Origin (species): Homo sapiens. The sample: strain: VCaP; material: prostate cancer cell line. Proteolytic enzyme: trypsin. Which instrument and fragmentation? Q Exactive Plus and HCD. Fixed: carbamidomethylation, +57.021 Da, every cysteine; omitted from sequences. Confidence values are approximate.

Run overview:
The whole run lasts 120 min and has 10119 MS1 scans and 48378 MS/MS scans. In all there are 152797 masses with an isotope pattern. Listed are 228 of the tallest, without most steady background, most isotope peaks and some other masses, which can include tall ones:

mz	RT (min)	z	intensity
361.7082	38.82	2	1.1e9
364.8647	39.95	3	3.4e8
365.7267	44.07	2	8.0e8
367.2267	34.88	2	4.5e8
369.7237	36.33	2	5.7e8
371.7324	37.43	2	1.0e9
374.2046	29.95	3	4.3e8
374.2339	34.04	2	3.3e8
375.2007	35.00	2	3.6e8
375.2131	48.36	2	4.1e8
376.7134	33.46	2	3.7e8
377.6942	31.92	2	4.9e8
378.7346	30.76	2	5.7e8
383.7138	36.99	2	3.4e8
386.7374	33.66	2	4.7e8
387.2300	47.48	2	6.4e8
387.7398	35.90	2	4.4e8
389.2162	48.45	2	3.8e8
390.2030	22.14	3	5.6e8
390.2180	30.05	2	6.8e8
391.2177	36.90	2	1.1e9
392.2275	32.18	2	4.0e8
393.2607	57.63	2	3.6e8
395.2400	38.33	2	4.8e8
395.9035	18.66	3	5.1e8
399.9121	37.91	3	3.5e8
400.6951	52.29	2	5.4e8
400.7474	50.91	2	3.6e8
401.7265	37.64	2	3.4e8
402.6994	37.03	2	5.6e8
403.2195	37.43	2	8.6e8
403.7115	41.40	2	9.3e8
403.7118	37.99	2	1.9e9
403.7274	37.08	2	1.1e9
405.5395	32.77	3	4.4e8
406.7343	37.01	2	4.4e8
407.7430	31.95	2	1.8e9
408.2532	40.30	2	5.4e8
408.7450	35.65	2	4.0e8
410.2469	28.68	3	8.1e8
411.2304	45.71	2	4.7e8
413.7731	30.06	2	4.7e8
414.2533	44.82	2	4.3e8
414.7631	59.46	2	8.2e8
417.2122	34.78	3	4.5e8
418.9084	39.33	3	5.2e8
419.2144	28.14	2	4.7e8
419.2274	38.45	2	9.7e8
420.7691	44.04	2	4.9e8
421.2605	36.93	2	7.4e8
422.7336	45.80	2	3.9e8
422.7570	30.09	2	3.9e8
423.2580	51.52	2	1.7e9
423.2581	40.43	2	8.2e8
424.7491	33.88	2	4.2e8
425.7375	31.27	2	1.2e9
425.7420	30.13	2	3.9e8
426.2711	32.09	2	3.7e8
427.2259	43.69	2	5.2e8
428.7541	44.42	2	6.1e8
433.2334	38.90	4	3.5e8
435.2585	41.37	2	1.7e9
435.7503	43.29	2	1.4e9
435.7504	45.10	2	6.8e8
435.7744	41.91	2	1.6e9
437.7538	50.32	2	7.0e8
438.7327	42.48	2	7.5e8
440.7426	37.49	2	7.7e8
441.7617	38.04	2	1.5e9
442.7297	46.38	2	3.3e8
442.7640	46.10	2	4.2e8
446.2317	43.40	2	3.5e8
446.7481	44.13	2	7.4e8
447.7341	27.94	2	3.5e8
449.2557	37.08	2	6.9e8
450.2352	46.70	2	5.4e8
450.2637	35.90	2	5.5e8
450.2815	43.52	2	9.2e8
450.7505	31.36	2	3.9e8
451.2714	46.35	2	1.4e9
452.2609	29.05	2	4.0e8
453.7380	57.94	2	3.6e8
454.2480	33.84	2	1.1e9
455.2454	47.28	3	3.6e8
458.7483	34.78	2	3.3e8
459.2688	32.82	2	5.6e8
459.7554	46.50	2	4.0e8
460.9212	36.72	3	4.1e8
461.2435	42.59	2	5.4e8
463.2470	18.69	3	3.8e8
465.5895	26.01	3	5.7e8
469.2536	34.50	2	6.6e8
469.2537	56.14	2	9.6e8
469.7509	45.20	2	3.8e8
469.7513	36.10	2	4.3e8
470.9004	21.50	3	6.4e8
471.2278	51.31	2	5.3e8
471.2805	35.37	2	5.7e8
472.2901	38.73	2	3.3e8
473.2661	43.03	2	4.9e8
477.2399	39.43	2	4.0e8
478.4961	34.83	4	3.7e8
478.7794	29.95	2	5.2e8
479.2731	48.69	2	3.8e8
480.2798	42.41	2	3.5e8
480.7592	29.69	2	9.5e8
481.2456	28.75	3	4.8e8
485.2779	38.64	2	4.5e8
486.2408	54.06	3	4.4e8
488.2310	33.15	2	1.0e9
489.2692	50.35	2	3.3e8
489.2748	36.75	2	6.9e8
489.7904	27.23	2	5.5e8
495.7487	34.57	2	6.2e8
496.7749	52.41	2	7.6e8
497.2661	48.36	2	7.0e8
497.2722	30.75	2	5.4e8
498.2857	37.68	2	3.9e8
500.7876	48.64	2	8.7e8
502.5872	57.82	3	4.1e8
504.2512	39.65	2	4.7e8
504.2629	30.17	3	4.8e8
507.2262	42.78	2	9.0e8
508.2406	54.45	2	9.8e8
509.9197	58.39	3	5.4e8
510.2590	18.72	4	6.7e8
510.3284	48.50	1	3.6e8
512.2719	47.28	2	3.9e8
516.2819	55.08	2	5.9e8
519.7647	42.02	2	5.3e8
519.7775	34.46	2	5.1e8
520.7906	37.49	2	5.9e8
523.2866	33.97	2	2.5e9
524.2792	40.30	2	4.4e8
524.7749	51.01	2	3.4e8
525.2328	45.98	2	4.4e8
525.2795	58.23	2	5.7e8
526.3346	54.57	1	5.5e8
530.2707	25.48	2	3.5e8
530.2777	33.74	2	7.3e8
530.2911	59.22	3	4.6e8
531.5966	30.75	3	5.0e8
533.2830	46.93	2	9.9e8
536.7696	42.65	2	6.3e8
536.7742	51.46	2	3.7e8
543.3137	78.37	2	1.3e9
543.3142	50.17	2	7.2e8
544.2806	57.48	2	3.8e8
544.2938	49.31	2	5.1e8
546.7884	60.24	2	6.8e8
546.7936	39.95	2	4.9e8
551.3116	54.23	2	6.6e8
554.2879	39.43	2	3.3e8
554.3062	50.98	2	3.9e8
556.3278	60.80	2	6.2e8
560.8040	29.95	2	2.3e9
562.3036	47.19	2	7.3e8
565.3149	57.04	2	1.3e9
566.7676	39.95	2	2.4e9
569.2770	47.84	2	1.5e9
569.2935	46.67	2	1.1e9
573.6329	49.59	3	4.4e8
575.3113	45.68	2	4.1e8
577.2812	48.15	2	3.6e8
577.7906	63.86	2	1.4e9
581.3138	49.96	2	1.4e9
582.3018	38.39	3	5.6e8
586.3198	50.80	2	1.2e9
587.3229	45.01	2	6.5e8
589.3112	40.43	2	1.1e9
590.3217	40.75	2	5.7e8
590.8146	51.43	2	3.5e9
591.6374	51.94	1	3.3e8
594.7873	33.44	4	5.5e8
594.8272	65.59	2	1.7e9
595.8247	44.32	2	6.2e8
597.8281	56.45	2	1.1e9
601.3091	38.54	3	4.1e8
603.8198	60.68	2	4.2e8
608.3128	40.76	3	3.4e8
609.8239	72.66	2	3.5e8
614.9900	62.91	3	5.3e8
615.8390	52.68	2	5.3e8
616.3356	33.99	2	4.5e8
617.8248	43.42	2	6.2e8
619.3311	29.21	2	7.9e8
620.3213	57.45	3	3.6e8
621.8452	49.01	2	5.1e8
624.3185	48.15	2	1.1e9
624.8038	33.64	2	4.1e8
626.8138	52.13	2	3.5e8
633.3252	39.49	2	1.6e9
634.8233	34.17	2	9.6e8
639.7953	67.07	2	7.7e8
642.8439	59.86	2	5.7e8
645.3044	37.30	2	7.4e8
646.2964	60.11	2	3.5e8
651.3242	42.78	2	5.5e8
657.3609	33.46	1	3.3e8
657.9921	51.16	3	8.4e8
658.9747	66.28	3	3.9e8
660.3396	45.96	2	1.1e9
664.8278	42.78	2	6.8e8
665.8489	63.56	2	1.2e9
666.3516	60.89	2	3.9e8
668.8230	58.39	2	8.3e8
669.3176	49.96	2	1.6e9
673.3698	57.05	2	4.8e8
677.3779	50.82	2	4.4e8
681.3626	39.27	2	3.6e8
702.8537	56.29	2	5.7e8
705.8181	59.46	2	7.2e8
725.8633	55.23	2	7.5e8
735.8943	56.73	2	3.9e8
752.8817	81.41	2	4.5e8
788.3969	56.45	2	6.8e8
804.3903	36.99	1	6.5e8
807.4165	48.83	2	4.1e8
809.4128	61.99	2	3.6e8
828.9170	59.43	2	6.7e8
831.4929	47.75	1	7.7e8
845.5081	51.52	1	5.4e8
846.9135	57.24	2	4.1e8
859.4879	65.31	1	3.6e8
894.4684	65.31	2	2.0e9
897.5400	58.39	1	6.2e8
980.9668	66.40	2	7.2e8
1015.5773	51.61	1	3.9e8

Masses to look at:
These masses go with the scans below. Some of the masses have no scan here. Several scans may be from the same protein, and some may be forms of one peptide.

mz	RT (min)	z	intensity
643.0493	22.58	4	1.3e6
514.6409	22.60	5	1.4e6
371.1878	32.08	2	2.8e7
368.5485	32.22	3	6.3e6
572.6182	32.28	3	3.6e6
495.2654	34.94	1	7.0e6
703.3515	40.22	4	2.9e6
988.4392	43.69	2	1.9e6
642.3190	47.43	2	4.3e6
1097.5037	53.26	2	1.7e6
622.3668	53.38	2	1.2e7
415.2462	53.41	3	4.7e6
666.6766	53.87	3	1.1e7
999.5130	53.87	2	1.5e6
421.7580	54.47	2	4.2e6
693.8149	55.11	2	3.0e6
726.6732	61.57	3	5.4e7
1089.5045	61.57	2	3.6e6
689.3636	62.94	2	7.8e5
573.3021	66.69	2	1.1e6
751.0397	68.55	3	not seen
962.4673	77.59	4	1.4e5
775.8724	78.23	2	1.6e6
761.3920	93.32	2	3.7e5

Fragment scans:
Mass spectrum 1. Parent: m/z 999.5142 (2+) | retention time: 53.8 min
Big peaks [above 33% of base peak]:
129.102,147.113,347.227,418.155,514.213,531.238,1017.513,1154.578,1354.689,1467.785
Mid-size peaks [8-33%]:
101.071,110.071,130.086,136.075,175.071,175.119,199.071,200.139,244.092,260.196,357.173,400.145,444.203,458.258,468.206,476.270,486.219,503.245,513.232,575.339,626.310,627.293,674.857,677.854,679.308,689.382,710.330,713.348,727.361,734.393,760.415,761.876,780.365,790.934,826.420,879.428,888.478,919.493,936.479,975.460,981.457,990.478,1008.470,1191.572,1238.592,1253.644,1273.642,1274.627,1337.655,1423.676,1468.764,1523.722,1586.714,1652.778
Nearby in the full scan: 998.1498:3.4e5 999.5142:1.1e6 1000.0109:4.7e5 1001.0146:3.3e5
Suggested sequence: SSENILTVHEQANVESLK
Est. probability: 0.99
Alternative assignments: nothing close
From: Deoxynucleotidyltransferase terminal-interacting protein 2 (DNTTIP2, Q5QJE6)
Assigned peaks:
1154.58 → y10
1467.79 → y13
531.24 → b5
418.16 → b4
1354.69 → y12
347.23 → y3
147.11 → y1
129.10 → y1-H2O
1017.51 → y9
514.21 → b5-NH3
1253.64 → y11
244.09 → int. EN
503.25 → a5
760.42 → y7
476.27 → y4
260.20 → y2
130.09 → y1-NH3
400.15 → b4-H2O
727.36 → b7-H2O
734.39 → y13++
826.42 → b8-H2O
790.93 → y14++
1238.59 → b11
513.23 → b5-H2O
101.07 → imm Q
626.31 → b6-H2O
689.38 → y6
175.07 → b2
627.29 → b6-NH3
1337.66 → y12-NH3
888.48 → y8
761.88 → b14++
575.34 → y5
677.85 → y12++
458.26 → y4-H2O
110.07 → imm H
1423.68 → b13

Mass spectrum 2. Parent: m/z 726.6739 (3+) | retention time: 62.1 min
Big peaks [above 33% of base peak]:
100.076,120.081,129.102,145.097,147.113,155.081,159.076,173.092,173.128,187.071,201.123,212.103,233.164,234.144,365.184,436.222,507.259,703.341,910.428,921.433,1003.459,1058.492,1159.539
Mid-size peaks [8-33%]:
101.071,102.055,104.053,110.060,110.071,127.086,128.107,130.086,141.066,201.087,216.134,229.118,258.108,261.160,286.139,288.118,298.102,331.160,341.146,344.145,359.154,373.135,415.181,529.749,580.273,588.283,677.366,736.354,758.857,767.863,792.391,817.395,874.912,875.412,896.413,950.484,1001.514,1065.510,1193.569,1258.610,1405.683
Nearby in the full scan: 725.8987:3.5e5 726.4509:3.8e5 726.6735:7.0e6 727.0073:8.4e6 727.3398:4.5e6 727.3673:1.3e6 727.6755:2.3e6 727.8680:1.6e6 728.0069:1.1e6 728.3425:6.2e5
Suggested sequence: ATGEADVEFVTHEDAVAAMSK
Est. probability: 0.99
Alternative assignments: nothing close
From: Heterogeneous nuclear ribonucleoprotein H3 (HNRNPH3, P31942)
Assigned peaks:
145.10 → a2
234.14 → y2
173.09 → b2
1159.54 → y11
187.07 → int. GE
120.08 → imm F
159.08 → int. TG
212.10 → b3-H2O
1058.49 → y10
365.18 → y3
507.26 → y5
173.13 → int. VT-CO
921.43 → y9
147.11 → y1
436.22 → y4
201.12 → int. VT
155.08 → b2-H2O
910.43 → y17++
129.10 → y1-H2O
703.34 → y13++
1003.46 → y19++
258.11 → int. GEA
767.86 → y14++
580.27 → y11++
875.41 → y16++ iso1
288.12 → int. TGE
874.91 → y16++
817.40 → y15++
792.39 → y8
529.75 → y10++
359.15 → b4
677.37 → y7
130.09 → y1-NH3
373.14 → int. GEAD
102.06 → imm E
141.07 → int. TG-H2O
1258.61 → y12
110.07 → imm H
341.15 → b4-H2O
344.15 → int. DVE
216.13 → y2-H2O
229.12 → int. VE
201.09 → int. EA
758.86 → y14-H2O++
415.18 → int. EADV
286.14 → int. ADV
1405.68 → y13
104.05 → imm M
331.16 → a4

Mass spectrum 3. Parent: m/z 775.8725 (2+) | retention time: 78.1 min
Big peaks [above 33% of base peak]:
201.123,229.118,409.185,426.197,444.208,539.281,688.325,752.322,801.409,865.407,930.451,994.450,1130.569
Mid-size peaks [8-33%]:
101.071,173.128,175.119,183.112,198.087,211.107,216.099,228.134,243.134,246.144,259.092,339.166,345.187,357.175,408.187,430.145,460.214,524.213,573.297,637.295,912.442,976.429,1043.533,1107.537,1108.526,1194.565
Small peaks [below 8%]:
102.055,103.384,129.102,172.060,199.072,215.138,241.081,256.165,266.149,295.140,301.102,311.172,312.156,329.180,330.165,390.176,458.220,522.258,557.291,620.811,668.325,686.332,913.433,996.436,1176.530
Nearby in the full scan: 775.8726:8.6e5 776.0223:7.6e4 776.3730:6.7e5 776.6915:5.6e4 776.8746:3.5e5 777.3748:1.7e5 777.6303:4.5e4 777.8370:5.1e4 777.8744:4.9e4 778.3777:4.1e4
Suggested sequence: [+27.9949]-TVQSLEIDLDSM[+15.9949]R
Est. probability: 0.75
Alternative assignments: T[+27.9949]VQSLEIDLDSM[+15.9949]R, 0.05; something unlisted, 0.20
Same sequence; the site is what is uncertain.
From: Keratin, type I cytoskeletal 18 (KRT18, P05783) (or a close relative), if the peptide is right
Assigned peaks for the leading candidate:
426.20 → b4-H2O
229.12 → b2
930.45 → y8-CH4SO
752.32 → y6
994.45 → y8
688.33 → y6-CH4SO
865.41 → y7
801.41 → y7-CH4SO
409.19 → y3
1130.57 → y10-CH4SO
201.12 → a2
444.21 → b4
539.28 → b5-H2O
198.09 → int. QS-H2O
357.18 → b3
637.30 → y5
211.11 → b2-H2O
1194.57 → y10
573.30 → y5-CH4SO
345.19 → y3-CH4SO
1043.53 → y9-CH4SO
524.21 → y4
339.17 → b3-H2O
1107.54 → y9
460.21 → y4-CH4SO
101.07 → imm Q
175.12 → y1
228.13 → int. VQ
216.10 → int. QS
243.13 → int. LE
330.17 → int. SLE
686.33 → b6
557.29 → b5
102.06 → a1
668.33 → b6-H2O
312.16 → int. SLE-H2O
458.22 → int. QSLE
215.14 → int. LE-CO
329.18 → a3

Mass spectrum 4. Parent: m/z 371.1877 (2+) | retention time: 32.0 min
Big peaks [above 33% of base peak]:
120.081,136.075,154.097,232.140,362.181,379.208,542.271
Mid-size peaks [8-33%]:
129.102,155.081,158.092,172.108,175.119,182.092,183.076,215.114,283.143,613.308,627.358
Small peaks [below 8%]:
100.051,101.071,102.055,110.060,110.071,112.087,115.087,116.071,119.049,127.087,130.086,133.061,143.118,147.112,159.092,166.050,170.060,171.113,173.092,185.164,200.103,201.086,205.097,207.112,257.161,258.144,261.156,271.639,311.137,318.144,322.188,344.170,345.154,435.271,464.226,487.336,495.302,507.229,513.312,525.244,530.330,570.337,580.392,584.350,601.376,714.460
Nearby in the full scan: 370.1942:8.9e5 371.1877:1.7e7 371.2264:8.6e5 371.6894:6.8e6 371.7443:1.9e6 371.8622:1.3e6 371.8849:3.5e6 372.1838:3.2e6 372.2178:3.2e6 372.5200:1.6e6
Suggested sequence: GAAYGFR
Est. probability: 0.98
Alternative assignments: nothing close
From: Isoform 2 of Formin-like protein 1 (FMNL1, O95466-2) (or a close relative)
Assigned peaks:
136.08 → imm Y
379.21 → y3
542.27 → y4
362.18 → p-H2O++
120.08 → imm F
175.12 → y1
182.09 → b3-H2O
613.31 → y5
158.09 → y1-NH3
172.11 → a3
345.15 → b4-H2O
101.07 → a2
112.09 → imm R-NH3
525.24 → y4-NH3
200.10 → b3
322.19 → y2
271.64 → y4++
205.10 → int. GF

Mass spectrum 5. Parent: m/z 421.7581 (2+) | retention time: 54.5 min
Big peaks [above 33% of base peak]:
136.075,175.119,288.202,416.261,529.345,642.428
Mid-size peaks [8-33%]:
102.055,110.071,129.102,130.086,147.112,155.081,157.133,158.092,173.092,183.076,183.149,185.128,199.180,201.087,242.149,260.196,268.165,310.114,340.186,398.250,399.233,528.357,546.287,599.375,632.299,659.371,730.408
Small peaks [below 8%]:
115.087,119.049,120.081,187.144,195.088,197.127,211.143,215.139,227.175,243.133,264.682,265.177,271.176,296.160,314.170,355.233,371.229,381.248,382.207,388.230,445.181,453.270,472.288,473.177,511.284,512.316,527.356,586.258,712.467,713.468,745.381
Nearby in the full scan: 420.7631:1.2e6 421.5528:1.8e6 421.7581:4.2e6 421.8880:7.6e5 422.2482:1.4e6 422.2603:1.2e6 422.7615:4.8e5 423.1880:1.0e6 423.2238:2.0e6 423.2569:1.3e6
Suggested sequence: EALIQLR
Est. probability: 0.99
Alternative assignments: nothing close
From: Zinc finger protein with KRAB and SCAN domains 8 (ZKSCAN8, Q15776) (or a close relative)
Assigned peaks:
416.26 → y3
529.35 → y4
175.12 → y1
642.43 → y5
288.20 → y2
173.09 → a2
157.13 → int. AL-CO
199.18 → int. LI-CO
201.09 → b2
183.08 → b2-H2O
399.23 → y3-NH3
185.13 → int. AL
398.25 → y3-H2O
158.09 → y1-NH3
102.06 → a1
242.15 → int. IQ
713.47 → y6
296.16 → b3-H2O
271.18 → y2-NH3
227.18 → int. LI
265.18 → y4++
355.23 → int. LIQ
512.32 → y4-NH3
314.17 → b3

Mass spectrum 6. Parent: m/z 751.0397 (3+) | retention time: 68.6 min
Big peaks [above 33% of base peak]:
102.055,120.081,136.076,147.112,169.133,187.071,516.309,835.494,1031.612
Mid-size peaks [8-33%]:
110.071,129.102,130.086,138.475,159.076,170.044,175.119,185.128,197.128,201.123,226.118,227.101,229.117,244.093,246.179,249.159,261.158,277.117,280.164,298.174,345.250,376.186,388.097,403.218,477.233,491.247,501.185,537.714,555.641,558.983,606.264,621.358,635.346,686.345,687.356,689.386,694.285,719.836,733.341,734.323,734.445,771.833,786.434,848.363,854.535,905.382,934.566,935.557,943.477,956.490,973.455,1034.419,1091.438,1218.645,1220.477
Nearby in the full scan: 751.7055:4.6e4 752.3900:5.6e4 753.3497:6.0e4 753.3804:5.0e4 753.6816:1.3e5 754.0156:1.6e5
Suggested sequence: AN[+0.9840]GHPQQNGEGEPVTLFEVVK
Est. probability: 0.90
Alternative assignments: nothing close
From: Cohesin subunit SA-1 (STAG1, Q8WVM7)
Assigned peaks:
1031.61 → y9
835.49 → y7
169.13 → int. PV-CO
187.07 → b2
102.06 → imm E
120.08 → imm F
516.31 → y9++
147.11 → y1
197.13 → int. PV
1220.48 → b12
129.10 → y1-H2O
621.36 → y5
110.07 → imm H
298.17 → int. PVT
848.36 → b8
1091.44 → b11
1034.42 → b10
905.38 → b9
734.32 → b7
734.45 → y6
170.04 → b2-NH3
277.12 → int. FE
130.09 → y1-NH3
227.10 → int. EP
934.57 → y8
244.09 → b3
229.12 → int. EV
201.12 → int. VT
491.25 → int. TLFE
345.25 → y3
606.26 → b6
376.19 → int. FEV
159.08 → a2
280.16 → int. PVT-H2O
226.12 → int. PQ
537.71 → b11-NH3++
246.18 → y2
261.16 → int. LF

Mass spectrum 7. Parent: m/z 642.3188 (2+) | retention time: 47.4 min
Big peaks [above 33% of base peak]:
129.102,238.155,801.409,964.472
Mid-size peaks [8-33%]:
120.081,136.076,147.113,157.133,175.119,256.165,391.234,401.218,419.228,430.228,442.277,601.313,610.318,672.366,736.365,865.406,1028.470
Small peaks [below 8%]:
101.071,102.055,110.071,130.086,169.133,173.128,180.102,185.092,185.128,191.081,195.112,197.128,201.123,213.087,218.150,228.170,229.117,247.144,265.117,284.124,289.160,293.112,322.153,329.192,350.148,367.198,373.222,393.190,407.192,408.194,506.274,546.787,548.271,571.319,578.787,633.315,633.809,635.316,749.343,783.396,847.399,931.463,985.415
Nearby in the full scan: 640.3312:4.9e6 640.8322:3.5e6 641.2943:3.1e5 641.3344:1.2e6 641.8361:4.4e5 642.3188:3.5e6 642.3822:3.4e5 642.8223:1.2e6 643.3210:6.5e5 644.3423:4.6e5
Suggested sequence: [+27.9949]-VKYETELAM[+15.9949]R
Est. probability: 0.90
Alternative assignments: nothing close
From: Keratin, type I cytoskeletal 18 (KRT18, P05783) (or a close relative)
Assigned peaks:
964.47 → y8-CH4SO
238.16 → b2-H2O
801.41 → y7-CH4SO
672.37 → y6-CH4SO
865.41 → y7
136.08 → imm Y
401.22 → b3-H2O
1028.47 → y8
736.37 → y6
175.12 → y1
419.23 → b3
391.23 → a3
256.17 → b2
442.28 → y4-CH4SO
610.32 → p-CH4SO++
506.27 → y4
571.32 → y5-CH4SO
633.32 → p-H2O++
635.32 → y5
548.27 → b4
102.06 → imm E
228.17 → a2
393.19 → y3
633.81 → p-NH3++
329.19 → y3-CH4SO
322.15 → y2
847.40 → y7-H2O
578.79 → y9++
546.79 → y9-CH4SO++

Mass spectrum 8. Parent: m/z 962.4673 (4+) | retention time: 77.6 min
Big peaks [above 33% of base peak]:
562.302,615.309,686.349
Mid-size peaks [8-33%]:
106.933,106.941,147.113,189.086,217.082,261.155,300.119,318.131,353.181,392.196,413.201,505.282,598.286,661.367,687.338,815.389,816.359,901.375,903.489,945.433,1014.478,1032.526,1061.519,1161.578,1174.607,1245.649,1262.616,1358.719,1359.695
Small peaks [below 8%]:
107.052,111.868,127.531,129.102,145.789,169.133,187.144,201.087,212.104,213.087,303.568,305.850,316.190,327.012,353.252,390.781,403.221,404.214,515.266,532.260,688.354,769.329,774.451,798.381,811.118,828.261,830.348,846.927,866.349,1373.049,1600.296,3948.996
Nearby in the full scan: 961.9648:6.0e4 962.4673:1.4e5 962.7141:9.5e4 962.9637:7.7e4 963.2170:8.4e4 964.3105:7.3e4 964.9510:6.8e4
Suggested sequence: not identified

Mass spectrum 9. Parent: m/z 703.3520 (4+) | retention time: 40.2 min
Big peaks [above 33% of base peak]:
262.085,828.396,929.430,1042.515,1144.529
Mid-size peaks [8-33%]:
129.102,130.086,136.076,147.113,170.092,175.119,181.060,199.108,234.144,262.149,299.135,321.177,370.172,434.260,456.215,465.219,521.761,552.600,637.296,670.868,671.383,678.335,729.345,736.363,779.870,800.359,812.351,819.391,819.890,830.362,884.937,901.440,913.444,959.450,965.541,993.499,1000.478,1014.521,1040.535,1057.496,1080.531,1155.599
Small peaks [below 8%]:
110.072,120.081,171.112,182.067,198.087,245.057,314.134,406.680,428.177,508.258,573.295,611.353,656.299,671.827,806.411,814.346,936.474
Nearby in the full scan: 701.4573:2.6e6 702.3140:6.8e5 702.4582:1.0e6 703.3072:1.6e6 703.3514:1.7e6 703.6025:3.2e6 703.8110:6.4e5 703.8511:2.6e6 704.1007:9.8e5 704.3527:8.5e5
Suggested sequence: GTRPEDSSVLIPTDNSTPHKEDLSSK
Est. probability: 0.99
Alternative assignments: nothing close
From: Isoform 2 of Transcription elongation factor SPT6 (SUPT6H, Q7KZ85-2) (or a close relative)
Assigned peaks:
828.40 → y15++
1042.52 → b10
929.43 → b9
1040.54 → y9
552.60 → y15+++
830.36 → b8
129.10 → y1-H2O
812.35 → b8-H2O
819.89 → y15-NH3++
779.87 → y14++
147.11 → y1
434.26 → y4
456.22 → b9-H2O++
1155.60 → b11
819.39 → y15-H2O++
729.35 → y13++
521.76 → b10++
465.22 → b9++
901.44 → a9
234.14 → y2
321.18 → y3
884.94 → y16++
678.34 → y6
1014.52 → a10
199.11 → int. PT
130.09 → y1-NH3
171.11 → int. PT-CO
656.30 → b6
671.83 → y12++
110.07 → imm H
428.18 → int. PTDN
314.13 → int. PTD
406.68 → b8-H2O++

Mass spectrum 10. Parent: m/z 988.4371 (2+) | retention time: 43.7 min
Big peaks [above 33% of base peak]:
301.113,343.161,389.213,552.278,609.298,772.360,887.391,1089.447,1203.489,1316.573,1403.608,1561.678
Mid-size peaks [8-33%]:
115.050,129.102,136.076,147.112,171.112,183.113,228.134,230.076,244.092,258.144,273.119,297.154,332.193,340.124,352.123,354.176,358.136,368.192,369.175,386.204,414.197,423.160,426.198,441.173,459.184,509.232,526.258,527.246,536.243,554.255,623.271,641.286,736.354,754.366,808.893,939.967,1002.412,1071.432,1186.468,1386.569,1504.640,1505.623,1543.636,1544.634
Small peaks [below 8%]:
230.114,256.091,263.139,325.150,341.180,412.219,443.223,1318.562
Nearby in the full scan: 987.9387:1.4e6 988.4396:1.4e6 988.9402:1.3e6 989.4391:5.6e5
Suggested sequence: no reliable match

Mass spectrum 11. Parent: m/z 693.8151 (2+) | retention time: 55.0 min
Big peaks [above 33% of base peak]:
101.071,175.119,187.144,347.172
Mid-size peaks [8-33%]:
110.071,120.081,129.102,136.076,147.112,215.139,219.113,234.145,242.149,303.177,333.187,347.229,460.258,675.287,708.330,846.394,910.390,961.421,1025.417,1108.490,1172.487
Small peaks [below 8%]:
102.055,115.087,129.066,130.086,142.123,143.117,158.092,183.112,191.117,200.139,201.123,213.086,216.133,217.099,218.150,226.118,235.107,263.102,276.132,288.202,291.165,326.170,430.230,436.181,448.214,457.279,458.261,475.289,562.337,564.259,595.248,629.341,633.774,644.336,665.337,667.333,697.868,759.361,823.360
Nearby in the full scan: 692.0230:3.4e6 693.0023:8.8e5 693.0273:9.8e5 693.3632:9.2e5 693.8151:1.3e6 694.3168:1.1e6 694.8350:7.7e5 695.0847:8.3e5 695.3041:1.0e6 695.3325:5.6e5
Suggested sequence: TIFDSDLM[+15.9949]DSAR
Est. probability: 0.99
Alternative assignments: nothing close
From: Protein TMEPAI (PMEPA1, Q969W9)
Assigned peaks:
187.14 → a2
175.12 → y1
120.08 → imm F
1108.49 → y10-CH4SO
215.14 → b2
1172.49 → y10
846.39 → y8-CH4SO
1025.42 → y9
961.42 → y9-CH4SO
910.39 → y8
333.19 → y3
708.33 → y6
644.34 → y6-CH4SO
564.26 → b5
595.25 → y5
158.09 → y1-NH3
823.36 → y7
448.21 → y4
759.36 → y7-CH4SO

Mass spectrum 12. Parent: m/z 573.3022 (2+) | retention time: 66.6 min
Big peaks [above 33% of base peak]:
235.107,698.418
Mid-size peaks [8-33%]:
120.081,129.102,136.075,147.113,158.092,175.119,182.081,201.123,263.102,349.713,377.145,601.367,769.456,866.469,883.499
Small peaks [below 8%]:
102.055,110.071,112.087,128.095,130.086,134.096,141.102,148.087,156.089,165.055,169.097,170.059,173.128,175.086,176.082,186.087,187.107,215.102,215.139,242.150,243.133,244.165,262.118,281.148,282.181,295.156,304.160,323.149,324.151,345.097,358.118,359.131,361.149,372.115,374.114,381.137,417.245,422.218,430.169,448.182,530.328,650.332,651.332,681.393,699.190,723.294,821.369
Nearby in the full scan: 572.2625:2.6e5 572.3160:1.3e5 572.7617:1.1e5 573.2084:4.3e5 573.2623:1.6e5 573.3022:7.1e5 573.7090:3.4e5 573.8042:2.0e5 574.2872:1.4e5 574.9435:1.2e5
Suggested sequence: DFNAPALLER
Est. probability: 0.99
Alternative assignments: nothing close
From: Flt3-interacting zinc finger protein 1 (FIZ1, Q96SL8)
Assigned peaks:
698.42 → y6
235.11 → a2
120.08 → imm F
883.50 → y8
769.46 → y7
377.15 → b3
263.10 → b2
175.12 → y1
601.37 → y5
349.71 → y6++
866.47 → y8-NH3
158.09 → y1-NH3
448.18 → b4
530.33 → y4
282.18 → int. PAL
417.25 → y3
359.13 → b3-H2O
681.39 → y6-NH3
112.09 → imm R-NH3
262.12 → int. FN
102.06 → imm E
169.10 → int. AP
186.09 → int. NA
141.10 → int. AP-CO
243.13 → int. LE
304.16 → y2
430.17 → b4-H2O
215.14 → int. LE-CO

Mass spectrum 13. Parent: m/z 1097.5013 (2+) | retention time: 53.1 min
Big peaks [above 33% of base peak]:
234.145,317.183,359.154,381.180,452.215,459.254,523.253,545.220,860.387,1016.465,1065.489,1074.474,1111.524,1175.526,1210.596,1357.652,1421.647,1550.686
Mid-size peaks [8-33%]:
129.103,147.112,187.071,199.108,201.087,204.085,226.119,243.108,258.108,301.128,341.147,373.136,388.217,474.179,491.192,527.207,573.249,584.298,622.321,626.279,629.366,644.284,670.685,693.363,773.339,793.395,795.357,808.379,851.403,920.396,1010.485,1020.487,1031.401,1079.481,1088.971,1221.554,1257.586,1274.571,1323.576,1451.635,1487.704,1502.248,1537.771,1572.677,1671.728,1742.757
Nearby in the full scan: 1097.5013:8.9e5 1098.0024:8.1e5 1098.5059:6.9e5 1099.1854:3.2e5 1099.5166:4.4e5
Compared with scan 2, this peptide measures about 15.99 Da heavier. Recurring here: that scan's b4, y1 and y2. Shifted by that mass: scan 2's y3 to 381.18, y4 to 452.22, y5 to 523.25, y7 to 693.36, y8 to 808.38.
Suggested sequence: ATGEADVEFVTHEDAVAAM[+15.9949]SK
Est. probability: 0.99
Alternative assignments: nothing close
From: Heterogeneous nuclear ribonucleoprotein H3 (HNRNPH3, P31942)
Assigned peaks:
523.25 → y5
234.15 → y2
1175.53 → y11
452.22 → y4
545.22 → b6
1074.47 → y10
359.15 → b4
381.18 → y3
1210.60 → y12-CH4SO
1550.69 → y14
1421.65 → y13
459.25 → y5-CH4SO
317.18 → y3-CH4SO
1671.73 → b16
644.28 → b7
693.36 → y7
626.28 → b7-H2O
147.11 → y1
388.22 → y4-CH4SO
1010.49 → y10-CH4SO
808.38 → y8
527.21 → b6-H2O
1257.59 → b12
1742.76 → b17
1088.97 → p-NH3++
373.14 → int. GEAD
773.34 → b8
129.10 → y1-H2O
187.07 → int. GE
1572.68 → b15
920.40 → b9
622.32 → y6
258.11 → int. GEA
341.15 → b4-H2O
201.09 → int. EA

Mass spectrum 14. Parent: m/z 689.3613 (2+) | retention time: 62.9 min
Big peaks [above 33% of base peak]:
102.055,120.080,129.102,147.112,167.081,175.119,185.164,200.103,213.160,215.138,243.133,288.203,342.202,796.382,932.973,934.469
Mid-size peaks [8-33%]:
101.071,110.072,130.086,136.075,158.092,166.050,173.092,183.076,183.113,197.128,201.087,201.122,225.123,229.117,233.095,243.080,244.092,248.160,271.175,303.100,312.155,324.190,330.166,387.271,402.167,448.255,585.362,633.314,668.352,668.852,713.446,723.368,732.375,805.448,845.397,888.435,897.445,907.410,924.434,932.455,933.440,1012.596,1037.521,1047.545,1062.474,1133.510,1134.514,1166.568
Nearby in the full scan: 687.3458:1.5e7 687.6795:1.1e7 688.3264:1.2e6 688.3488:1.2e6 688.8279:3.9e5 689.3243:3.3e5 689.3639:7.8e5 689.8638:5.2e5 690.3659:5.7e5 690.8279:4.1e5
Suggested sequence: ISELETEVTSLR via the M+1 peak
Est. probability: 0.90
Alternative assignments: nothing close
From: Centlein (CNTLN, Q9NXG0)
Assigned peaks:
175.12 → y1
102.06 → imm E
934.47 → y8
288.20 → y2
805.45 → y7
201.12 → b2
271.18 → y2-NH3
312.16 → b3-H2O
183.11 → b2-H2O
330.17 → b3
158.09 → y1-NH3

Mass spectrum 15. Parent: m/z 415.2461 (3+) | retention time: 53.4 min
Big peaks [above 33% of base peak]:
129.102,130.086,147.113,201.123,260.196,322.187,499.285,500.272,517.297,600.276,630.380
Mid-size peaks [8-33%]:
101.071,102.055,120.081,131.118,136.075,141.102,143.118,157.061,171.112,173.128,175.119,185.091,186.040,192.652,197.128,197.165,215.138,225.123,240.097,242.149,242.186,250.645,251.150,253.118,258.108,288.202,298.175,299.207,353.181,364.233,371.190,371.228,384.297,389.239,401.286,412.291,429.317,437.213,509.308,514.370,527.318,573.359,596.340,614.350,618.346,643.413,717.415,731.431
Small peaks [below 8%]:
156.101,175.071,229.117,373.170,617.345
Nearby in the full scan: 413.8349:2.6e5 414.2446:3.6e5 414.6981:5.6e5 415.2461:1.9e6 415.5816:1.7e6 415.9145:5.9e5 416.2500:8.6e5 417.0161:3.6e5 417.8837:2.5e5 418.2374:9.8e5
Suggested sequence: KLGIN[+0.9840]SLQELK
Est. probability: 0.99
Alternative assignments: nothing close
From: Tumor protein D52 (TPD52, P55327)
Assigned peaks:
201.12 → int. SL
129.10 → y1-H2O
500.27 → y4-NH3
147.11 → y1
260.20 → y2
517.30 → y4
499.29 → y4-H2O
130.09 → y1-NH3
630.38 → y5
371.23 → y3-H2O
412.29 → b4
614.35 → b6
509.31 → b5-H2O
173.13 → int. SL-CO
596.34 → b6-H2O
371.19 → int. LQE
527.32 → b5
389.24 → y3
240.10 → int. QE-H2O
242.15 → int. LQ
258.11 → int. QE
384.30 → a4
242.19 → b2
143.12 → int. LG-CO
717.42 → y6
353.18 → int. LQE-H2O
101.07 → imm Q
102.06 → imm E
299.21 → b3
171.11 → int. LG
141.10 → b3-H2O++
229.12 → int. IN[+0.9840]
373.17 → int. GIN[+0.9840]S

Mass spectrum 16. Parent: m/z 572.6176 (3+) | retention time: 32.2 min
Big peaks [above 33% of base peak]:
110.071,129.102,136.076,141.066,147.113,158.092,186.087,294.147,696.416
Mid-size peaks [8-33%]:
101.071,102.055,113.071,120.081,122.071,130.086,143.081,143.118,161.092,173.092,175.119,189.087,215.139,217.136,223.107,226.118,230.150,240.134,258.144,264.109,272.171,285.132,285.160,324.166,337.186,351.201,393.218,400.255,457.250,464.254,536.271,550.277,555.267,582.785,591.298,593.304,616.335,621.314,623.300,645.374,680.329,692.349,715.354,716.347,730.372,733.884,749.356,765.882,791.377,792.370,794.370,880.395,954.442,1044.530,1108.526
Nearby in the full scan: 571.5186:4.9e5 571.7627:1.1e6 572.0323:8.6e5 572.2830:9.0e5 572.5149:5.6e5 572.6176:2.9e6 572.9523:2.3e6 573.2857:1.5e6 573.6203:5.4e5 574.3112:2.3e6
Suggested sequence: NAVSVHSNLNSEAVM[+15.9949]K
Est. probability: 0.99
Alternative assignments: nothing close
From: Deoxynucleotidyltransferase terminal-interacting protein 2 (DNTTIP2, Q5QJE6)
Assigned peaks:
158.09 → a2
129.10 → y1-H2O
110.07 → imm H
186.09 → b2
147.11 → y1
294.15 → y2
130.09 → y1-NH3
623.30 → y11++
680.33 → y6
230.15 → y2-CH4SO
464.25 → y4
591.30 → y11-CH4SO++
716.35 → y13++
791.38 → b8-H2O
258.14 → int. AVS
794.37 → y7
102.06 → imm E
1044.53 → y10-CH4SO
324.17 → int. SVH
240.13 → int. AVS-H2O
285.16 → b3
765.88 → y14++
1108.53 → y10
393.22 → y3
733.88 → y14-CH4SO++
730.37 → y7-CH4SO
593.30 → y5
400.26 → y4-CH4SO
792.37 → b8-NH3

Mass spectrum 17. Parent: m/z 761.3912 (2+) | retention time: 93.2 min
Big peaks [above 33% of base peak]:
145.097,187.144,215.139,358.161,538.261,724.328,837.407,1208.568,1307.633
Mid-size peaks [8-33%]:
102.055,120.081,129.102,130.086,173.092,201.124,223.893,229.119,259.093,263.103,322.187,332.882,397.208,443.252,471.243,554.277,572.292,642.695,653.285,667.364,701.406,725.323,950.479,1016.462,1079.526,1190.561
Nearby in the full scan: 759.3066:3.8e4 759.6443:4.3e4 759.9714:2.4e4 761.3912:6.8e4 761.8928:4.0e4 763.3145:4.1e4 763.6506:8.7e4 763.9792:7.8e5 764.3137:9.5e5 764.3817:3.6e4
Suggested sequence: TIVEELLADSEFR
Est. probability: 0.99
Alternative assignments: nothing close
From: Deoxynucleotidyltransferase terminal-interacting protein 2 (DNTTIP2, Q5QJE6)
Assigned peaks:
187.14 → a2
215.14 → b2
837.41 → y7
724.33 → y6
538.26 → y4
1307.63 → y11
1208.57 → y10
358.16 → int. VEE
120.08 → imm F
1079.53 → y9
653.29 → y5
322.19 → y2
229.12 → int. VE
1190.56 → y10-H2O
102.06 → imm E
443.25 → b4
950.48 → y8
554.28 → b5-H2O
572.29 → b5
201.12 → int. VE-CO
667.36 → b6-H2O
471.24 → int. IVEE
259.09 → int. EE

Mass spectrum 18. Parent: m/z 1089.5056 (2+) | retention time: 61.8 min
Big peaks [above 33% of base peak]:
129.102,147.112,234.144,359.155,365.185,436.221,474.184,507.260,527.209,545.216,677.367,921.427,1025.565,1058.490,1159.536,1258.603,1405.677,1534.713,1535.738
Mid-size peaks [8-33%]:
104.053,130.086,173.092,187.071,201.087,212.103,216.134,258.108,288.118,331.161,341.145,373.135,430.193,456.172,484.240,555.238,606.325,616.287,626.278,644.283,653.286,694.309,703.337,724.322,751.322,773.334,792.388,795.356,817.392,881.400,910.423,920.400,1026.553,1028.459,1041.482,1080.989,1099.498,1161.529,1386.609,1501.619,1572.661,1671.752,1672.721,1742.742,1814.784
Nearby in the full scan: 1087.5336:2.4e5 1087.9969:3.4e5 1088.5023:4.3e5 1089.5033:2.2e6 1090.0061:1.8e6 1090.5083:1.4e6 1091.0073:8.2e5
The same neutral mass as scan 2, at another charge and at about the same time. Recurring here: that scan's y9, y10, y11, y12, y13, y13++, y15++ and y17++.
Suggested sequence: ATGEADVEFVTHEDAVAAMSK
Est. probability: 0.99
Alternative assignments: nothing close
From: Heterogeneous nuclear ribonucleoprotein H3 (HNRNPH3, P31942)
Assigned peaks:
1159.54 → y11
234.14 → y2
365.19 → y3
507.26 → y5
436.22 → y4
1058.49 → y10
1405.68 → y13
545.22 → b6
1534.71 → y14
129.10 → y1-H2O
147.11 → y1
359.16 → b4
527.21 → b6-H2O
921.43 → y9
1258.60 → y12
677.37 → y7
258.11 → int. GEA
187.07 → int. GE
626.28 → b7-H2O
1671.75 → b16
792.39 → y8
212.10 → b3-H2O
373.14 → int. GEAD
644.28 → b7
606.33 → y6
1572.66 → b15
288.12 → int. TGE
173.09 → b2
817.39 → y15++
341.15 → b4-H2O
216.13 → y2-H2O
1386.61 → b13
616.29 → a7
331.16 → a4
1041.48 → y10-NH3
1501.62 → b14
773.33 → b8
104.05 → imm M
130.09 → y1-NH3
703.34 → y13++
751.32 → b14++
920.40 → b9
1080.99 → p-NH3++
201.09 → int. EA
910.42 → y17++
430.19 → b5

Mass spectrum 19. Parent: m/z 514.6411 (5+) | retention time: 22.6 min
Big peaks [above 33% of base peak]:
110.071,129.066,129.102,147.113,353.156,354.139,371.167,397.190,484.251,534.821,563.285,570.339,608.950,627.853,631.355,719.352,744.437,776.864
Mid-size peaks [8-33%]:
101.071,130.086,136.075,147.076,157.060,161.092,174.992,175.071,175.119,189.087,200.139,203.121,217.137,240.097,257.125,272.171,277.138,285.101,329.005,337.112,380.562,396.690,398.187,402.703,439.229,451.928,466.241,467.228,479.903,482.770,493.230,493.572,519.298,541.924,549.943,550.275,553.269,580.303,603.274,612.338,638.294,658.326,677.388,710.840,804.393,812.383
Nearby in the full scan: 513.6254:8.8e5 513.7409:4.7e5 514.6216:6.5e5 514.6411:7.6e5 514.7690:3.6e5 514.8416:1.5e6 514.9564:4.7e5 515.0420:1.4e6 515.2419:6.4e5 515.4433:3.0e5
Suggested sequence: QQNLSSSSNADQRPHDSHSFQAK
Est. probability: 0.99
Alternative assignments: nothing close
From: SWI/SNF-related matrix-associated actin-dependent regulator of chromatin subfamily A-like protein 1 (SMARCAL1, Q9NZC9)
Assigned peaks:
129.10 → y1-H2O
354.14 → b3-NH3
563.29 → y5-NH3
110.07 → imm H
371.17 → b3
353.16 → b3-H2O
719.35 → y12++
484.25 → b4
147.11 → y1
776.86 → y13++
608.95 → y16+++
240.10 → b2-NH3
402.70 → y7++
812.38 → y14++
466.24 → b4-H2O
147.08 → int. SS-CO
130.09 → y1-NH3
580.30 → y5
257.13 → b2
804.39 → y7
101.07 → a1
175.07 → int. SS
479.90 → y12+++
541.92 → y14+++
200.14 → y2-H2O
467.23 → b4-NH3
710.84 → y12-NH3++
157.06 → int. SS-H2O
553.27 → b5-H2O

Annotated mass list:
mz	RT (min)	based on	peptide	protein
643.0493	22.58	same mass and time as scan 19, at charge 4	QQNLSSSSNADQRPHDSHSFQAK	SMARCAL1
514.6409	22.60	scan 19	QQNLSSSSNADQRPHDSHSFQAK	SMARCAL1
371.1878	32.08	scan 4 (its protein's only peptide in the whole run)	GAAYGFR	FMNL1 (or a close relative) (rests on one peptide)
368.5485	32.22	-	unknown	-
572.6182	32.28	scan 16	NAVSVHSNLNSEAVM[+15.9949]K	DNTTIP2
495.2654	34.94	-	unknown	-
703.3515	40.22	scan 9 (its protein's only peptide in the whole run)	GTRPEDSSVLIPTDNSTPHKEDLSSK	SUPT6H (or a close relative) (rests on one peptide)
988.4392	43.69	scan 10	unknown	-
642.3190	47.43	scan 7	[+27.9949]-VKYETELAM[+15.9949]R	KRT18 (or a close relative)
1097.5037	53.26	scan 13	ATGEADVEFVTHEDAVAAM[+15.9949]SK	HNRNPH3
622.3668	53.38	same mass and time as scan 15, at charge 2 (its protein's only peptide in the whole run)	KLGIN[+0.9840]SLQELK	TPD52 (rests on one peptide)
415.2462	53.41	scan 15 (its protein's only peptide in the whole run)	KLGIN[+0.9840]SLQELK	TPD52 (rests on one peptide)
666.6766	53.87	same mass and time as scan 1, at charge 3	SSENILTVHEQANVESLK	DNTTIP2
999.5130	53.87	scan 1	SSENILTVHEQANVESLK	DNTTIP2
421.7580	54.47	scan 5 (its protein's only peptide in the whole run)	EALIQLR	ZKSCAN8 (or a close relative) (rests on one peptide)
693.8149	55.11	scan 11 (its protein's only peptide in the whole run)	TIFDSDLM[+15.9949]DSAR	PMEPA1 (rests on one peptide)
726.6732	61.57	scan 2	ATGEADVEFVTHEDAVAAMSK	HNRNPH3
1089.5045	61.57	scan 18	ATGEADVEFVTHEDAVAAMSK	HNRNPH3
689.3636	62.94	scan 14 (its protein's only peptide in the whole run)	ISELETEVTSLR via the M+1 peak	CNTLN (rests on one peptide)
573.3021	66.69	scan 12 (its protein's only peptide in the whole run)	DFNAPALLER	FIZ1 (rests on one peptide)
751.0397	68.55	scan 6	AN[+0.9840]GHPQQNGEGEPVTLFEVVK	STAG1
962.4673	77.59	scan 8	unknown	-
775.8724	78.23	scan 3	[+27.9949]-TVQSLEIDLDSM[+15.9949]R (uncertain)	KRT18 (or a close relative), if the peptide is right
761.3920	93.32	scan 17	TIVEELLADSEFR	DNTTIP2

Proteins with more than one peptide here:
- Scans 1, 16 and 17: 3 peptides of Deoxynucleotidyltransferase terminal-interacting protein 2 (DNTTIP2, Q5QJE6). These scans cover residues 273-290, 346-361 and 713-725 of its 756 residues.